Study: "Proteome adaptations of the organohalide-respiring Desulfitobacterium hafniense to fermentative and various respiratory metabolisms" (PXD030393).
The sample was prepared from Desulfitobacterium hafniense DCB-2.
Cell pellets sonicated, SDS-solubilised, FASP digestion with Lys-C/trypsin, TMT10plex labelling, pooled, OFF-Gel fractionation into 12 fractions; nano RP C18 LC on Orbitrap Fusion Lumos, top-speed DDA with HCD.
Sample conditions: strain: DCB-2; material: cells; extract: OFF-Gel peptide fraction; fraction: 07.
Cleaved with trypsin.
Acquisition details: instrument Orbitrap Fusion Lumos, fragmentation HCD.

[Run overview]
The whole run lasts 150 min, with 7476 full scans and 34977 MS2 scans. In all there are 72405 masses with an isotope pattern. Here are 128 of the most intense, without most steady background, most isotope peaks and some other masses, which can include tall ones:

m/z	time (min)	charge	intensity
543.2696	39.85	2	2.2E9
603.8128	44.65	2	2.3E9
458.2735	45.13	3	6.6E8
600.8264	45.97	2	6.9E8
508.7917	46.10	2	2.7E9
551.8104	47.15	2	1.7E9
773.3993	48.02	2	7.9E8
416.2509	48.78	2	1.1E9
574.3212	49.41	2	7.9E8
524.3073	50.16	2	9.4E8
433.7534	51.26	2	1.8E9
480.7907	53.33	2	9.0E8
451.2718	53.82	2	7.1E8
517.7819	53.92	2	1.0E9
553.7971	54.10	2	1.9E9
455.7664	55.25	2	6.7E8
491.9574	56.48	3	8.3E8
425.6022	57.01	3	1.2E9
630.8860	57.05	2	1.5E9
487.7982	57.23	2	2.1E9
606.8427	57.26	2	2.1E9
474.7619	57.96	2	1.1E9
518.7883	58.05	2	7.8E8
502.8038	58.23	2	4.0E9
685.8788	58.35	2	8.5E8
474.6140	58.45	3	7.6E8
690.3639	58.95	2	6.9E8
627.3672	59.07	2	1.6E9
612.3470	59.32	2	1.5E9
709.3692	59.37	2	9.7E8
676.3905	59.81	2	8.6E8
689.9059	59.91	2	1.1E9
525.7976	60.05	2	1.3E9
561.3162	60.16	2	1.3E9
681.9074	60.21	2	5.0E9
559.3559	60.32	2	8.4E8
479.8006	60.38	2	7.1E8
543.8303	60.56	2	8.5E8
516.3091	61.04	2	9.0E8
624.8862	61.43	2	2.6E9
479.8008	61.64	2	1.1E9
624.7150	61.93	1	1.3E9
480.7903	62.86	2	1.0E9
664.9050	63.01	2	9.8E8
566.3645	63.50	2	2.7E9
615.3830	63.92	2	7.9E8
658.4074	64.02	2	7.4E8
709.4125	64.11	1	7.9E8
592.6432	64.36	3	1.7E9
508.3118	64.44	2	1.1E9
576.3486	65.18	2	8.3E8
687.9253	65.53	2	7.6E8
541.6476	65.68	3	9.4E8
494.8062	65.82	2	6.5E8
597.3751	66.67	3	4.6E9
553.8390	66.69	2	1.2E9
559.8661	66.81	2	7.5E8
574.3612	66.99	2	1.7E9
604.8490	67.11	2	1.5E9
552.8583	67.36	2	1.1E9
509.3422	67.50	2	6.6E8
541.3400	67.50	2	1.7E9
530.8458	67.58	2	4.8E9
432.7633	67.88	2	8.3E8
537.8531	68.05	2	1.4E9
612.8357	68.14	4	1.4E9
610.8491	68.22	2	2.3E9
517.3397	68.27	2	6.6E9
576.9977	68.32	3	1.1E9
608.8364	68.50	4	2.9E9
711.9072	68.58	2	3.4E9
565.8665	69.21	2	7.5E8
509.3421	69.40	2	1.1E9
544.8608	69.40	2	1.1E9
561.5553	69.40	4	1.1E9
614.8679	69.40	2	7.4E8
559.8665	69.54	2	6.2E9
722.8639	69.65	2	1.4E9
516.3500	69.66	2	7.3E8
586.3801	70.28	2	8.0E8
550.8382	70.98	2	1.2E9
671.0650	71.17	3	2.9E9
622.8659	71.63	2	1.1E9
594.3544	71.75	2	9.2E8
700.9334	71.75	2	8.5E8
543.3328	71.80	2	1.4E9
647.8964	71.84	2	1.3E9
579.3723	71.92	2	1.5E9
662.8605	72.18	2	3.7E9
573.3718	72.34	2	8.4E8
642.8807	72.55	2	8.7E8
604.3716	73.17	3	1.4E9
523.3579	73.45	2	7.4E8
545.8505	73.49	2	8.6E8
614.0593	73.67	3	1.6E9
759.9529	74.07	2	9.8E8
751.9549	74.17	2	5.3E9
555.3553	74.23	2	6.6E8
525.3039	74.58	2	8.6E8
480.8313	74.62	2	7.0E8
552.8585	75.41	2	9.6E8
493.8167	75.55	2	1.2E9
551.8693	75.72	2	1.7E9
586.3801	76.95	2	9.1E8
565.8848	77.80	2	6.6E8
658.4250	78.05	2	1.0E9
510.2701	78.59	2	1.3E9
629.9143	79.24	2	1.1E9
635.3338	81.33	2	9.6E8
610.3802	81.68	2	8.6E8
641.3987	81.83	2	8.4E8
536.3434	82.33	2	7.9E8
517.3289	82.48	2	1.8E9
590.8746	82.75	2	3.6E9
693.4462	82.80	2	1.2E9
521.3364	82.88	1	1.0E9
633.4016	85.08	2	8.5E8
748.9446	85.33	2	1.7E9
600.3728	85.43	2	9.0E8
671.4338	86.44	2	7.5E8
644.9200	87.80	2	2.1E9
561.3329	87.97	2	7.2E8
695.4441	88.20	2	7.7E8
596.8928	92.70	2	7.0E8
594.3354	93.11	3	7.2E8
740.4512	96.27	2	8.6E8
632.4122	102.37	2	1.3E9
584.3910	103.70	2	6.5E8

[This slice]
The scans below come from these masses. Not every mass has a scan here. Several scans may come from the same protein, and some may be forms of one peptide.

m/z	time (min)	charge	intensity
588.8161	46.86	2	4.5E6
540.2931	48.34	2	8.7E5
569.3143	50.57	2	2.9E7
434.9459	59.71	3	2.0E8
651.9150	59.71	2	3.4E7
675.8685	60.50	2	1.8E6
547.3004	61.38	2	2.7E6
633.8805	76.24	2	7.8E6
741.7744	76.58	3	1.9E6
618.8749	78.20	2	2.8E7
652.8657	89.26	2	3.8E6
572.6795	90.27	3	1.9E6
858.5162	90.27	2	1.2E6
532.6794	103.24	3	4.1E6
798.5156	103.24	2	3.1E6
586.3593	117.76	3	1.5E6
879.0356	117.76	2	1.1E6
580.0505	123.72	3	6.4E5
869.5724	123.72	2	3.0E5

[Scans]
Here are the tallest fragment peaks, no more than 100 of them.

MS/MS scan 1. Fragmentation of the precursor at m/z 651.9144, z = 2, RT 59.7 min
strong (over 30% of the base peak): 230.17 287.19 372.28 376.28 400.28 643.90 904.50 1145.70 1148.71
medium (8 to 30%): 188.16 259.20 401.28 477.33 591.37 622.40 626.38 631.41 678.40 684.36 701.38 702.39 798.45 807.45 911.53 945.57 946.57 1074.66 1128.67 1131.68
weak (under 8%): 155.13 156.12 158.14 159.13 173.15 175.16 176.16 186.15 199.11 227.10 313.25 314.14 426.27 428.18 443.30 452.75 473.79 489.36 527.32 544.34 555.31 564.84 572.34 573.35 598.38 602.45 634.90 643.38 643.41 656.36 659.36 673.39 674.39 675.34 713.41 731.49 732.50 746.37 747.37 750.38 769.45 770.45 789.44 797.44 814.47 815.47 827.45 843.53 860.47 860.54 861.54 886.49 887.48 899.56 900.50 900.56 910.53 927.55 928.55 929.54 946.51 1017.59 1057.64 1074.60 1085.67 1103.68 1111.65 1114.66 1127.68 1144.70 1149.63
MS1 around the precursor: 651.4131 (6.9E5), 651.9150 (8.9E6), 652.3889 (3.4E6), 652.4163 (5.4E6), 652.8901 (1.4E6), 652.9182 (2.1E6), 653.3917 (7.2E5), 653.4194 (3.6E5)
Suggested sequence: [TMT6plex]-GREEILK[TMT6plex]
Confidence in the match: 90%
Competing matches: [TMT6plex]-GREELIK[TMT6plex], 10%
From: ATP-dependent zinc metalloprotease FtsH (ftsH, B8FZD0)
What each peak is (top candidate):
230.17,cleaved tag
259.20,a1
287.19,b1
376.28,y1
426.27,b2-NH3
443.30,b2
489.36,y2
544.34,a3
555.31,b3-NH3
572.34,b3
602.45,y3
673.39,a4
684.36,b4-NH3
701.38,b4
731.49,y4
797.44,b5-NH3
814.47,b5
860.54,y5
899.56,a6
910.53,b6-NH3
927.55,b6

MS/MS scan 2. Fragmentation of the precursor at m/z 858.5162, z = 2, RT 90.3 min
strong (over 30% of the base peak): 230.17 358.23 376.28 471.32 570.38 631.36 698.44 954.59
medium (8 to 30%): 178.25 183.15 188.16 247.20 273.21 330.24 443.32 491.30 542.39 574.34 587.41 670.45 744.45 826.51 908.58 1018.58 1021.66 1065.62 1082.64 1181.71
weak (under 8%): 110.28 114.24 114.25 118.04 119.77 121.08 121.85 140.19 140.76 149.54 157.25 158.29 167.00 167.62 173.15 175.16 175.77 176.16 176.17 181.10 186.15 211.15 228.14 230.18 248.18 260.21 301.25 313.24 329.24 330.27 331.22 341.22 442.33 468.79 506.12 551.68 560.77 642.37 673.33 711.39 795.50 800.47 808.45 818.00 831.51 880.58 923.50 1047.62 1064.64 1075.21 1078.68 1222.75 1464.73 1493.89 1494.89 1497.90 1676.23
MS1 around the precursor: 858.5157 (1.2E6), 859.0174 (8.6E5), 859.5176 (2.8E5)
Suggested sequence: [TMT6plex]-QIVQPLLGM[Oxidation]DK[TMT6plex]
Confidence in the match: 99%
From: Flagellar biosynthesis protein FlhA (flhA, B8FTQ1)
What each peak is:
183.15,internal-PL-CO
211.15,internal-PL
228.14,internal-VQ
230.17,cleaved tag
330.24,a1
341.22,internal-IVQ
358.23,b1
376.28,y1
443.32,a2
471.32,b2
491.30,y2
542.39,a3
570.38,b3
574.34,y3-CH4SO
631.36,y4-CH4SO
670.45,a4
698.44,b4
744.45,y5-CH4SO
795.50,b5
808.45,y5
826.51,precursor-CH4SO++
880.58,a6
908.58,b6
954.59,y7-CH4SO
1018.58,y7
1021.66,b7
1078.68,b8
1082.64,y8-CH4SO
1181.71,y9-CH4SO

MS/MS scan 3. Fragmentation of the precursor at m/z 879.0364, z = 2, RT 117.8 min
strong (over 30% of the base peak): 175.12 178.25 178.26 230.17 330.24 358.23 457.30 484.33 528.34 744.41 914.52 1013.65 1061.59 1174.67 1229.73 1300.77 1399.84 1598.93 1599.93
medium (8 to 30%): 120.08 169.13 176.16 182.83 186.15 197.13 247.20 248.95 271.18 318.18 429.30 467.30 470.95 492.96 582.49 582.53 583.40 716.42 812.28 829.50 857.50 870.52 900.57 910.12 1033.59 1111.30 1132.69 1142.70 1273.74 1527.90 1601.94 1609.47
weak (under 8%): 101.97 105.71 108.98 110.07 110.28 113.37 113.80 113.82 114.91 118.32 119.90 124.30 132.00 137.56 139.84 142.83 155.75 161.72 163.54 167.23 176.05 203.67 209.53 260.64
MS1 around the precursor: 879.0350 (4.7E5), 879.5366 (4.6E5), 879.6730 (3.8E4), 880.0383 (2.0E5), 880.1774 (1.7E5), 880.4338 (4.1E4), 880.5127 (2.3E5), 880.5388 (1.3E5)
Suggested sequence: [TMT6plex]-QVASELGFIVPVIR
Confidence in the match: 99%
From: Flagellar biosynthesis protein FlhA (flhA, B8FTQ1)
What each peak is:
120.08,imm. F
169.13,internal-VP-CO
175.12,y1
197.13,internal-VP
230.17,cleaved tag
271.18,y2-NH3
318.18,internal-LGF
330.24,a1
358.23,b1
429.30,a2
457.30,b2
467.30,y4-NH3
484.33,y4
528.34,b3
583.40,y5
716.42,a5
744.41,b5
829.50,a6
857.50,b6
870.52,precursor-NH3++
900.57,y8
914.52,b7
1013.65,y9
1033.59,a8
1061.59,b8
1142.70,y10
1174.67,b9
1229.73,y11
1273.74,b10
1300.77,y12
1399.84,y13

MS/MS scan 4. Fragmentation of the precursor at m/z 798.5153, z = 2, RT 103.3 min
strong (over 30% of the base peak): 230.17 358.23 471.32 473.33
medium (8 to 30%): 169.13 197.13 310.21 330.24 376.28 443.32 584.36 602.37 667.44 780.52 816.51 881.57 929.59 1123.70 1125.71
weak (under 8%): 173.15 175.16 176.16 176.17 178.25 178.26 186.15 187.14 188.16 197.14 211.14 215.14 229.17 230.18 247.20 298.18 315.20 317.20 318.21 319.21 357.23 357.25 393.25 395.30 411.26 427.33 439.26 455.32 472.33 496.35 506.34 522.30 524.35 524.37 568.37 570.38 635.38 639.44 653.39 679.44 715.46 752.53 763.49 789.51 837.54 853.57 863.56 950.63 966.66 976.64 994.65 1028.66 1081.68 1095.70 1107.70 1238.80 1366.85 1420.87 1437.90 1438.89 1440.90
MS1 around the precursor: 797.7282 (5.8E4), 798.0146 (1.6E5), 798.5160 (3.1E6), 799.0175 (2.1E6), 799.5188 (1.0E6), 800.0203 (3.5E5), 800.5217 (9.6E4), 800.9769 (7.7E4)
Suggested sequence: [TMT6plex]-QLPVLTLEPK[TMT6plex]
Confidence in the match: 99%
From: Flagellar biosynthesis protein FlhA (flhA, B8FTQ1)
What each peak is:
169.13,internal-PV-CO
187.14,internal-LT-CO
197.13,internal-PV
211.14,internal-LP
215.14,internal-LT
230.17,cleaved tag
310.21,internal-LPV
330.24,a1
358.23,b1
376.28,y1
411.26,internal-PVLT
443.32,a2
455.32,y2-H2O
471.32,b2
473.33,y2
524.35,internal-PVLTL
568.37,b3
584.36,y3-H2O
602.37,y3
639.44,a4
653.39,internal-PVLTLE
667.44,b4
715.46,y4
752.53,a5
763.49,b5-NH3
780.52,b5
789.51,precursor-H2O++
816.51,y5
853.57,a6
863.56,b6-H2O
881.57,b6
929.59,y6
966.66,a7
976.64,b7-H2O
994.65,b7
1028.66,y7
1095.70,a8
1107.70,y8-H2O
1123.70,b8
1125.71,y8
1238.80,y9

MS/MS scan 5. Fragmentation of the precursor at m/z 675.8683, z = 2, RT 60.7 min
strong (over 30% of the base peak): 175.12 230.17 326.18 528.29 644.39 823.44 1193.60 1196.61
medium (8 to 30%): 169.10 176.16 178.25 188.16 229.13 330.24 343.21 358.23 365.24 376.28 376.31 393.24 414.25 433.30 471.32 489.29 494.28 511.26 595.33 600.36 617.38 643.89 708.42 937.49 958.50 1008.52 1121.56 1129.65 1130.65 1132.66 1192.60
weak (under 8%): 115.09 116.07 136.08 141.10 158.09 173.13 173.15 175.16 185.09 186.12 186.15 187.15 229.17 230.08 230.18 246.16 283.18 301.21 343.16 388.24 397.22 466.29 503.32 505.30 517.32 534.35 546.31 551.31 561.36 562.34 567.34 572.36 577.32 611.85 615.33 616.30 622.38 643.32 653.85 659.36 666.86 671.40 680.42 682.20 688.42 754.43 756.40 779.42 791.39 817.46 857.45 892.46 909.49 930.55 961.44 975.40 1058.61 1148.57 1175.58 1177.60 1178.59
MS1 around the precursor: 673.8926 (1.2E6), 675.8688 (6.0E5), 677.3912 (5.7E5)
Suggested sequence: [TMT6plex]-YTTIDNAPAR
Confidence in the match: 99%
From: Ferredoxin (Dhaf_1265, B8G1A7)
What each peak is:
136.08,imm. Y
158.09,y1-NH3
175.12,y1
229.13,y2-NH3
230.17,cleaved tag
246.16,y2
326.18,y3-NH3
343.16,internal-IDN
343.21,y3
365.24,a1
393.24,b1
397.22,y4-NH3
414.25,y4
466.29,a2
494.28,b2
511.26,y5-NH3
528.29,y5
567.34,a3
577.32,b3-H2O
595.33,b3
643.32,y6
666.86,precursor-H2O++
680.42,a4
708.42,b4
756.40,y7
823.44,b5
857.45,y8
909.49,a6
937.49,b6
958.50,y9
1008.52,b7

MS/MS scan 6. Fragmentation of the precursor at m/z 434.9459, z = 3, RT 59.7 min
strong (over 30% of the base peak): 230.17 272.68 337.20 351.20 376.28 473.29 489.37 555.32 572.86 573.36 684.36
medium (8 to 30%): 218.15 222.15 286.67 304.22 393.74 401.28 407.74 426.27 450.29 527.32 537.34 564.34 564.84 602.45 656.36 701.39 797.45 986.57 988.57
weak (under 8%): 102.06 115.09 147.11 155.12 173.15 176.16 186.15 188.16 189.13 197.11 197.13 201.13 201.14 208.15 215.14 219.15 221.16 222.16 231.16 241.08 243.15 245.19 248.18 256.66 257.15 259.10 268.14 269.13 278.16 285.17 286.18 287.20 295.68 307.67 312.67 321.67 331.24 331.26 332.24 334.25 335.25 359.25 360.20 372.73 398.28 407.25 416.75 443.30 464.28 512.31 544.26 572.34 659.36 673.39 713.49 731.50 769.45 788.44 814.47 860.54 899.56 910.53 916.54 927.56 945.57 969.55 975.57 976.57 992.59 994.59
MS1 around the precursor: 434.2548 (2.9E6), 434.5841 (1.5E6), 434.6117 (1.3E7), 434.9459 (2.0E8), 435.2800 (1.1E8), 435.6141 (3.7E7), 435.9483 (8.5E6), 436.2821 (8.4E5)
The same neutral mass as scan 1, in a different charge state and at about the same time. Recurring here: scan 1's b4, b5, b6, y1, y2, y3, y4 and y5.
Suggested sequence: [TMT6plex]-GREEILK[TMT6plex]
Confidence in the match: 90%
Competing matches: [TMT6plex]-GREELIK[TMT6plex], 10%
From: ATP-dependent zinc metalloprotease FtsH (ftsH, B8FZD0)
What each peak is (top candidate):
102.06,imm. E
222.15,b2++
230.17,cleaved tag
241.08,internal-EE-H2O
245.19,y2++
259.10,internal-EE
278.16,b3-NH3++
286.67,b3++
287.20,b1
351.20,b4++
359.25,y1-NH3
376.28,y1
407.74,b5++
426.27,b2-NH3
443.30,b2
464.28,b6++
489.37,y2
555.32,b3-NH3
572.34,b3
602.45,y3
673.39,a4
684.36,b4-NH3
701.39,b4
713.49,y4-H2O
731.50,y4
797.45,b5-NH3
814.47,b5
860.54,y5
899.56,a6
910.53,b6-NH3
927.56,b6

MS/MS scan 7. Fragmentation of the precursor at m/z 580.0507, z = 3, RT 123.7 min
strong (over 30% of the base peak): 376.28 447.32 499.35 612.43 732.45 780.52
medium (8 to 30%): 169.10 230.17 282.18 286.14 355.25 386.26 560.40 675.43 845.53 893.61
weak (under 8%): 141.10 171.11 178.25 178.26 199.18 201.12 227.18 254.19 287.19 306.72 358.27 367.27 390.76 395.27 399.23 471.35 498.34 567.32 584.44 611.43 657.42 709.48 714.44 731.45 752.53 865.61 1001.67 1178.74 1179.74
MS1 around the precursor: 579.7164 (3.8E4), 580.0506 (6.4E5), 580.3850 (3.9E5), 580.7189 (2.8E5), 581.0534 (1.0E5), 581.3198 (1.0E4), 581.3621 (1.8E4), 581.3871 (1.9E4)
Suggested sequence: [TMT6plex]-GVLIPALIGDLAK[TMT6plex]
Confidence in the match: 99%
From: 5-formyltetrahydrofolate cyclo-ligase (Dhaf_1395, B8G2D3)
What each peak is:
141.10,internal-PA-CO
169.10,internal-PA
171.11,internal-IG
199.18,internal-LI-CO
227.18,internal-LI
230.17,cleaved tag
282.18,internal-IPA
286.14,internal-IGD
287.19,b1
358.27,a2
376.28,y1
386.26,b2
395.27,internal-LIPA
399.23,internal-LIGD
447.32,y2
471.35,a3
499.35,b3
560.40,y3
567.32,internal-PALIGD
584.44,a4
612.43,b4
657.42,y4-H2O
675.43,y4
709.48,b5
714.44,y5-H2O
732.45,y5
752.53,a6
780.52,b6
845.53,y6
865.61,a7
893.61,b7
1178.74,b10

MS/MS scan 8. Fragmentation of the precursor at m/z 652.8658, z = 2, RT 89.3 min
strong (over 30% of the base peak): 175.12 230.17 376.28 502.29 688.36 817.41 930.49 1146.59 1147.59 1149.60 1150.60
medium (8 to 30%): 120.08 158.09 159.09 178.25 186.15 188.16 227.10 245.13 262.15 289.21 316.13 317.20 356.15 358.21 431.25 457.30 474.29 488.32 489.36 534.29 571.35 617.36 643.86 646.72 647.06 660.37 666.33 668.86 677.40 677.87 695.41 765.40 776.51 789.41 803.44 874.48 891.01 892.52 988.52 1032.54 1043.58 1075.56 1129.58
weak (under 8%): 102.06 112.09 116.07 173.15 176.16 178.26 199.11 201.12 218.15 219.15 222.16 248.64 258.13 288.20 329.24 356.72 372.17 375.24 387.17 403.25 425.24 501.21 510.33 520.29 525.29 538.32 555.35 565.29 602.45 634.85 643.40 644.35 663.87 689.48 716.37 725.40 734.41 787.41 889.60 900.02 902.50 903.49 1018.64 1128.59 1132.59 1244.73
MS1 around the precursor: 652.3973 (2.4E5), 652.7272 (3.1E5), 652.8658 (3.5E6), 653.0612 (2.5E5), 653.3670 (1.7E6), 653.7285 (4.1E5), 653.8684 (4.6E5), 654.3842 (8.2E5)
Suggested sequence: [TMT6plex]-SNAWEILSR
Confidence in the match: 99%
From: Flagellar biosynthesis protein FlhA (flhA, B8FTQ1)
What each peak is:
102.06,imm. E
112.09,imm. R-NH3
158.09,y1-NH3
159.09,imm. W
175.12,y1
230.17,cleaved tag
245.13,y2-NH3
262.15,y2
289.21,a1
317.20,b1
358.21,y3-NH3
372.17,internal-NAW
375.24,y3
387.17,internal-AWE
403.25,a2
431.25,b2
474.29,a3
488.32,y4
501.21,internal-NAWE
502.29,b3
617.36,y5
643.86,precursor-H2O++
644.35,precursor-NH3++
660.37,a4
688.36,b4
789.41,a5
803.44,y6
817.41,b5
874.48,y7
902.50,a6
930.49,b6
988.52,y8
1043.58,b7
Likely interfering peptide: [TMT6plex]-YGDTVVSAFATGSAQPR, 3+, precursor 652.68. Ions: b3 565.29, b4 666.33, y7 716.37, b5 765.40, y8 787.41

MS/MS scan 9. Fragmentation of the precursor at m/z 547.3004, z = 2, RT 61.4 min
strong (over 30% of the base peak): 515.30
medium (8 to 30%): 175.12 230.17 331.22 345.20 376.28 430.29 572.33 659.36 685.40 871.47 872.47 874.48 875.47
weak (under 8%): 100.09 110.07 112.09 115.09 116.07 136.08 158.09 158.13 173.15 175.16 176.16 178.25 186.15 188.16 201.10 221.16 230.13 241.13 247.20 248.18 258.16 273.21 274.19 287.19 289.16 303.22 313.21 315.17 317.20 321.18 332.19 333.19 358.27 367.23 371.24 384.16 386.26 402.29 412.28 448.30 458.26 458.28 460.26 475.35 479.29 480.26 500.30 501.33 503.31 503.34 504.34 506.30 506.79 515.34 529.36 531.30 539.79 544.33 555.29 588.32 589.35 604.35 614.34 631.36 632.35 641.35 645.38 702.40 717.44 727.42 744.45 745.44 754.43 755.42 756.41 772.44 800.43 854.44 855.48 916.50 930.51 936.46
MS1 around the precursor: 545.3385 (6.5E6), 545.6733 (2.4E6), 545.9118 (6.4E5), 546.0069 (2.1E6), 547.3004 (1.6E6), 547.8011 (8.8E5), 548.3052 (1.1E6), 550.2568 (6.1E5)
Suggested sequence: [TMT6plex]-DINSLM[Oxidation]R
Confidence in the match: 80%
Competing matches: something unlisted, 20%
From: Ferredoxin (Dhaf_1265, B8G1A7), if the peptide is right
What each peak is:
112.09,imm. R-NH3
158.09,y1-NH3
175.12,y1
230.17,cleaved tag
258.16,y2-CH4SO
315.17,internal-INS
317.20,a1
345.20,b1
371.24,y3-CH4SO
430.29,a2
458.28,b2
515.30,precursor-CH4SO++
544.33,a3
572.33,b3
631.36,a4
641.35,b4-H2O
659.36,b4
685.40,y6-CH4SO
744.45,a5
754.43,b5-H2O
755.42,b5-NH3
772.44,b5
855.48,b6-CH4SO

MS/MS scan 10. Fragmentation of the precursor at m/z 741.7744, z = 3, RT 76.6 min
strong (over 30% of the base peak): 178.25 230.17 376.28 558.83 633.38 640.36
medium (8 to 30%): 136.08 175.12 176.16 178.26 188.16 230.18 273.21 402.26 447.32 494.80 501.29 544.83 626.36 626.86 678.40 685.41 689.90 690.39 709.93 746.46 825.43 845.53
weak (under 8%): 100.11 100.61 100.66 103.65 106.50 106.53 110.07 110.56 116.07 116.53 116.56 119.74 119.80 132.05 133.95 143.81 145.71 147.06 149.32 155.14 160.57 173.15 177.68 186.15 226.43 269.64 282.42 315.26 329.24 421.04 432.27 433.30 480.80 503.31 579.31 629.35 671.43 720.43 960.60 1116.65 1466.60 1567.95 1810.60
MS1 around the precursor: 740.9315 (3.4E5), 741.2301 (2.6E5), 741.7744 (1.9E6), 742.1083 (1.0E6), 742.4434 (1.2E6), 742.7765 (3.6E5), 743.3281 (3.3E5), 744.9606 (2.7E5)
Suggested sequence: [TMT6plex]-TK[TMT6plex]DGQQYVVLGEAK[TMT6plex]
Confidence in the match: 99%
From: ATP-dependent zinc metalloprotease FtsH (ftsH, B8FZD0)
What each peak is:
136.08,imm. Y
230.17,cleaved tag
376.28,y1
402.26,b3++
447.32,y2
494.80,b5++
558.83,b6++
633.38,y4
640.36,b7++
689.90,b8++
690.39,b8++ 13C
746.46,y5
845.53,y6
1116.65,b6

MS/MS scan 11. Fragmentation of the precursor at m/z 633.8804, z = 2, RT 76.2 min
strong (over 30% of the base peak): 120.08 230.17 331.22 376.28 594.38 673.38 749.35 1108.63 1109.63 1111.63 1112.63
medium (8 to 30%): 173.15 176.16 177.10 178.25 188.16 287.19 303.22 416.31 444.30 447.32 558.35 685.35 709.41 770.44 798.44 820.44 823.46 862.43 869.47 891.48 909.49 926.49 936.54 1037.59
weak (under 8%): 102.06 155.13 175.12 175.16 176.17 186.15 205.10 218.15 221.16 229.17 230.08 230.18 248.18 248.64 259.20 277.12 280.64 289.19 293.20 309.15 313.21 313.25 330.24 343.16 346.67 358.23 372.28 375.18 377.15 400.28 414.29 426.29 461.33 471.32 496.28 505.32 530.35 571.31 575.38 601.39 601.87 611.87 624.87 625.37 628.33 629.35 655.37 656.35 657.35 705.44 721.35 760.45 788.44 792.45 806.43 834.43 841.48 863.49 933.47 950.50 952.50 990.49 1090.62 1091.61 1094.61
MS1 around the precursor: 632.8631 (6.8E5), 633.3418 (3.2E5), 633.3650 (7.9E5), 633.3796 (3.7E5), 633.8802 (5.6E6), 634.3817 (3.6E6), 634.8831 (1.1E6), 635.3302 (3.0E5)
Suggested sequence: [TMT6plex]-TINDFAK[TMT6plex]
Confidence in the match: 99%
From: Metal-sensitive transcriptional repressor (Dhaf_0101, B8FY65)
What each peak is:
120.08,imm. F
230.08,internal-ND
230.17,cleaved tag
303.22,a1
331.22,b1
343.16,internal-IND
376.28,y1
377.15,internal-NDF
416.31,a2
426.29,b2-H2O
444.30,b2
447.32,y2
530.35,a3
558.35,b3
594.38,y3
624.87,precursor-H2O++
625.37,precursor-NH3++
655.37,b4-H2O
656.35,b4-NH3
673.38,b4
709.41,y4
792.45,a5
806.43,y5-NH3
820.44,b5
823.46,y5
863.49,a6
891.48,b6
936.54,y6

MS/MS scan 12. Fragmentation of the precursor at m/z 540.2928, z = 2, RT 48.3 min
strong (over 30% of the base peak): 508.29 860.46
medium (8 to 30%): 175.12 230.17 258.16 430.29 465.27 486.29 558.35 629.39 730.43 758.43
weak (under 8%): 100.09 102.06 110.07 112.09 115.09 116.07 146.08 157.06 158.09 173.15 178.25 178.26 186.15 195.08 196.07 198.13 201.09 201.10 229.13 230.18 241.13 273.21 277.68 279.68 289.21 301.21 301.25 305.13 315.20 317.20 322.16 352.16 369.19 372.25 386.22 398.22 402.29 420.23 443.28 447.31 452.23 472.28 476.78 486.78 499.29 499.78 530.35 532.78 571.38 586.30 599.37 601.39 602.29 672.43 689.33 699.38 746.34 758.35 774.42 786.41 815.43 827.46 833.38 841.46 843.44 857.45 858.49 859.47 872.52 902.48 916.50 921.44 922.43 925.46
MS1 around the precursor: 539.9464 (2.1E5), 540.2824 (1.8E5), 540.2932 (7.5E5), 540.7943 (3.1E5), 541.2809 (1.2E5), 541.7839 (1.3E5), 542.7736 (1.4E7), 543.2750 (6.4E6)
Suggested sequence: [TMT6plex]-SLQAEM[Oxidation]R
Confidence in the match: 80%
Competing matches: something unlisted, 20%
From: Uncharacterized protein (Dhaf_3157, B8G1C7), if the peptide is right
What each peak is:
102.06,imm. E
112.09,imm. R-NH3
158.09,y1-NH3
175.12,y1
230.17,cleaved tag
258.16,y2-CH4SO
289.21,a1
305.13,y2-NH3
317.20,b1
322.16,y2
402.29,a2
430.29,b2
508.29,precursor-CH4SO++
530.35,a3
558.35,b3
586.30,y5-CH4SO
601.39,a4
629.39,b4
699.38,y6-CH4SO
730.43,a5
758.43,b5
841.46,b6-CH4SO

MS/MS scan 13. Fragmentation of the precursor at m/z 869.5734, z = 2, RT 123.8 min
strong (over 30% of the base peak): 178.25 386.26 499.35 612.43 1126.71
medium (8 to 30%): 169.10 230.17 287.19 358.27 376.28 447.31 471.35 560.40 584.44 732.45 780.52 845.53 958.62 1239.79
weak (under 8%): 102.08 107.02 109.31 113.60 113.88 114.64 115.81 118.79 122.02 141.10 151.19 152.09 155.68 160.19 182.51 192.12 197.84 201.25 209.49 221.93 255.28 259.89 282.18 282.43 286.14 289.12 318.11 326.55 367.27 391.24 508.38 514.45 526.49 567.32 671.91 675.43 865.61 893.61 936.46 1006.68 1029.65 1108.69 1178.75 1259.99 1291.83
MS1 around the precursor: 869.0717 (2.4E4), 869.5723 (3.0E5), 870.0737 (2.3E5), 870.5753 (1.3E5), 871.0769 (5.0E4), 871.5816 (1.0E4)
Same neutral mass as scan 7, at another charge and at about the same time. Recurring here: scan 7's b7, b10, y1, y2, y3, y4, y5 and y6.
Suggested sequence: [TMT6plex]-GVLIPALIGDLAK[TMT6plex]
Confidence in the match: 99%
From: 5-formyltetrahydrofolate cyclo-ligase (Dhaf_1395, B8G2D3)
What each peak is:
141.10,internal-PA-CO
169.10,internal-PA
230.17,cleaved tag
282.18,internal-IPA
286.14,internal-IGD
287.19,b1
358.27,a2
376.28,y1
386.26,b2
447.31,y2
471.35,a3
499.35,b3
560.40,y3
567.32,internal-PALIGD
584.44,a4
612.43,b4
675.43,y4
732.45,y5
780.52,b6
845.53,y6
865.61,a7
893.61,b7
958.62,y7
1029.65,y8
1108.69,y9-H2O
1126.71,y9
1178.75,b10
1239.79,y10
1291.83,b11

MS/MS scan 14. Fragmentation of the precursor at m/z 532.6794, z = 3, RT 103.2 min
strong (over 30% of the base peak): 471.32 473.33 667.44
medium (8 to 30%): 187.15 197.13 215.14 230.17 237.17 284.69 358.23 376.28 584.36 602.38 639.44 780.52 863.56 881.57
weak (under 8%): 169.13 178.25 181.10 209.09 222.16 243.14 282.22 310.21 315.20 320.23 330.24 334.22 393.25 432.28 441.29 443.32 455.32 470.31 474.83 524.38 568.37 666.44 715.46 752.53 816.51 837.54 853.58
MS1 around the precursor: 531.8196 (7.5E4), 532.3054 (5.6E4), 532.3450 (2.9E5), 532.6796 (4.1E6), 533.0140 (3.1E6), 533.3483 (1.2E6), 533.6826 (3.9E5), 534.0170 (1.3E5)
The same neutral mass as scan 4, at another charge and at about the same time. Shared peaks include scan 4's b4, b5, b6, y1, y2, y3, y4 and y5.
Suggested sequence: [TMT6plex]-QLPVLTLEPK[TMT6plex]
Confidence in the match: 99%
From: Flagellar biosynthesis protein FlhA (flhA, B8FTQ1)
What each peak is:
169.13,internal-PV-CO
187.15,internal-LT-CO
197.13,internal-PV
215.14,internal-LT
230.17,cleaved tag
237.17,y2++
243.14,internal-LE
310.21,internal-LPV
330.24,a1
358.23,b1
376.28,y1
443.32,a2
455.32,y2-H2O
471.32,b2
473.33,y2
568.37,b3
584.36,y3-H2O
602.38,y3
639.44,a4
667.44,b4
715.46,y4
752.53,a5
780.52,b5
816.51,y5
853.58,a6
863.56,b6-H2O
881.57,b6

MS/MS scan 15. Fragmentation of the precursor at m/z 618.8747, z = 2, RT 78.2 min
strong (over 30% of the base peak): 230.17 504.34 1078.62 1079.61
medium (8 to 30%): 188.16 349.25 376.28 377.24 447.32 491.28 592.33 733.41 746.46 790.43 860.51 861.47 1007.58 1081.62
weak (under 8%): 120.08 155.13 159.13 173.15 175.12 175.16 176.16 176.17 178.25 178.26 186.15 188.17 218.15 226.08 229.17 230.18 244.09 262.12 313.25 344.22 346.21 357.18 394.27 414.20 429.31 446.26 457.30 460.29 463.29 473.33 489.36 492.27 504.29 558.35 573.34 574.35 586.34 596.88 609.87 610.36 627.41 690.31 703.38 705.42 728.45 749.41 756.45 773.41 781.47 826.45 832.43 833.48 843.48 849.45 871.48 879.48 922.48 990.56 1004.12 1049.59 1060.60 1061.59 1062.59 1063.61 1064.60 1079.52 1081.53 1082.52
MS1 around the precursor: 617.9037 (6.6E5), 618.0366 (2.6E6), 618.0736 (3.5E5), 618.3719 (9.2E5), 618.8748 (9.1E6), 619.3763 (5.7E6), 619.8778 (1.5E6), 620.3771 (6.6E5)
Suggested sequence: [TMT6plex]-FNELGAK[TMT6plex]
Confidence in the match: 45%
Competing matches: something unlisted, 55%
From: ATP-dependent zinc metalloprotease FtsH (ftsH, B8FZD0), if the peptide is right
What each peak is:
120.08,imm. F
230.17,cleaved tag
349.25,a1
357.18,internal-NEL
376.28,y1
377.24,b1
414.20,internal-NELG
429.31,y2-H2O
447.32,y2
463.29,a2
491.28,b2
504.34,y3
592.33,a3
609.87,precursor-H2O++
610.36,precursor-NH3++
705.42,a4
728.45,y5-H2O
733.41,b4
746.46,y5
773.41,b5-NH3
790.43,b5
833.48,a6
843.48,y6-NH3
860.51,y6
861.47,b6

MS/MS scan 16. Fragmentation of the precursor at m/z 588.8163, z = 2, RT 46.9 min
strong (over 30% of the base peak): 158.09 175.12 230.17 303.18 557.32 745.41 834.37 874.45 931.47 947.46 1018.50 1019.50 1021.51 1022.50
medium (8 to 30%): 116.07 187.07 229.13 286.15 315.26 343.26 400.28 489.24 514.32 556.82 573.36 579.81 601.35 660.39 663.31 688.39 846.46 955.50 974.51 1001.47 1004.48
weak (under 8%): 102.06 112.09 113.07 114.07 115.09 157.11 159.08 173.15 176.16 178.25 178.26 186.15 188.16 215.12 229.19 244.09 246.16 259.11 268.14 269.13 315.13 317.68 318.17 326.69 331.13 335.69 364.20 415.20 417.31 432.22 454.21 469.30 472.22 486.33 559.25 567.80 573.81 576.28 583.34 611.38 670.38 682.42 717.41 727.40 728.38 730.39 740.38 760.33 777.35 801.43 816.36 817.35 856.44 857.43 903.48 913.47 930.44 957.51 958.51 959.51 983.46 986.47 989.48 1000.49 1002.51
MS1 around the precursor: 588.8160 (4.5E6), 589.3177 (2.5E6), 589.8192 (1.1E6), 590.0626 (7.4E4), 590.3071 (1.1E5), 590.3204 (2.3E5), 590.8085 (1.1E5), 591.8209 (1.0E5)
Suggested sequence: [TMT6plex]-LGNSSGEGAR
Confidence in the match: 99%
From: Ferredoxin (Dhaf_1265, B8G1A7)
What each peak is:
102.06,imm. E
112.09,imm. R-NH3
157.11,y1-H2O
158.09,y1-NH3
159.08,internal-GE-CO
175.12,y1
187.07,internal-GE
229.13,y2-NH3
230.17,cleaved tag
244.09,internal-GEG
246.16,y2
259.11,internal-GNS
286.15,y3-NH3
303.18,y3
315.13,internal-GEGA
315.26,a1
331.13,internal-SGEG
343.26,b1
400.28,b2
415.20,y4-NH3
432.22,y4
472.22,y5-NH3
486.33,a3
489.24,y5
514.32,b3
559.25,y6-NH3
573.36,a4
576.28,y6
579.81,precursor-H2O++
583.34,b4-H2O
601.35,b4
660.39,a5
663.31,y7
670.38,b5-H2O
688.39,b5
717.41,a6
727.40,b6-H2O
728.38,b6-NH3
745.41,b6
760.33,y8-NH3
777.35,y8
816.36,y9-H2O
817.35,y9-NH3
834.37,y9
846.46,a7
856.44,b7-H2O
857.43,b7-NH3
874.45,b7
903.48,a8
913.47,b8-H2O
931.47,b8
974.51,a9
1002.51,b9

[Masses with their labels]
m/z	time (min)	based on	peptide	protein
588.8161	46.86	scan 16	[TMT6plex]-LGNSSGEGAR	Ferredoxin (B8G1A7)
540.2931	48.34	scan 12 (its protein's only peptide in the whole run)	[TMT6plex]-SLQAEM[Oxidation]R (uncertain)	Uncharacterized protein (B8G1C7), if the peptide is right (rests on one peptide)
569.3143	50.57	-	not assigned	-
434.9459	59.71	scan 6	[TMT6plex]-GREEILK[TMT6plex]	ftsH
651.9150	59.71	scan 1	[TMT6plex]-GREEILK[TMT6plex]	ftsH
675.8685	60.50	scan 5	[TMT6plex]-YTTIDNAPAR	Ferredoxin (B8G1A7)
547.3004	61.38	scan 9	[TMT6plex]-DINSLM[Oxidation]R (uncertain)	Ferredoxin (B8G1A7), if the peptide is right
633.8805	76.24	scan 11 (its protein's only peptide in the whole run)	[TMT6plex]-TINDFAK[TMT6plex]	Metal-sensitive transcriptional repressor (B8FY65) (rests on one peptide)
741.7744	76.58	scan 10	[TMT6plex]-TK[TMT6plex]DGQQYVVLGEAK[TMT6plex]	ftsH
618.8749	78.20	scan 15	[TMT6plex]-FNELGAK[TMT6plex] (only a guess)	ftsH, if the peptide is right
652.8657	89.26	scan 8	[TMT6plex]-SNAWEILSR	flhA
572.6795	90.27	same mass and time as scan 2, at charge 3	[TMT6plex]-QIVQPLLGM[Oxidation]DK[TMT6plex]	flhA
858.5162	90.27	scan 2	[TMT6plex]-QIVQPLLGM[Oxidation]DK[TMT6plex]	flhA
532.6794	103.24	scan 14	[TMT6plex]-QLPVLTLEPK[TMT6plex]	flhA
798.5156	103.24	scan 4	[TMT6plex]-QLPVLTLEPK[TMT6plex]	flhA
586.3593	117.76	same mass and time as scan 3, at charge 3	[TMT6plex]-QVASELGFIVPVIR	flhA
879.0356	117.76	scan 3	[TMT6plex]-QVASELGFIVPVIR	flhA
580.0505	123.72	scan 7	[TMT6plex]-GVLIPALIGDLAK[TMT6plex]	5-formyltetrahydrofolate cyclo-ligase (B8G2D3)
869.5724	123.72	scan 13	[TMT6plex]-GVLIPALIGDLAK[TMT6plex]	5-formyltetrahydrofolate cyclo-ligase (B8G2D3)

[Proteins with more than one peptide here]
- Scans 1, 6 and 10: 2 peptides of ATP-dependent zinc metalloprotease FtsH (ftsH, B8FZD0). These scans cover residues 66-79 and 331-337 of its 657 residues. Scan 15 may belong here too.
- Scans 2, 3, 4, 8 and 14: 4 peptides of Flagellar biosynthesis protein FlhA (flhA, B8FTQ1). These scans cover residues 382-395, 487-495 and 573-593 of its 688 residues.
- Scans 5 and 16: 2 peptides of Ferredoxin (Dhaf_1265, B8G1A7). These scans cover residues 337-346 and 463-472 of its 535 residues. Scan 9 may belong here too.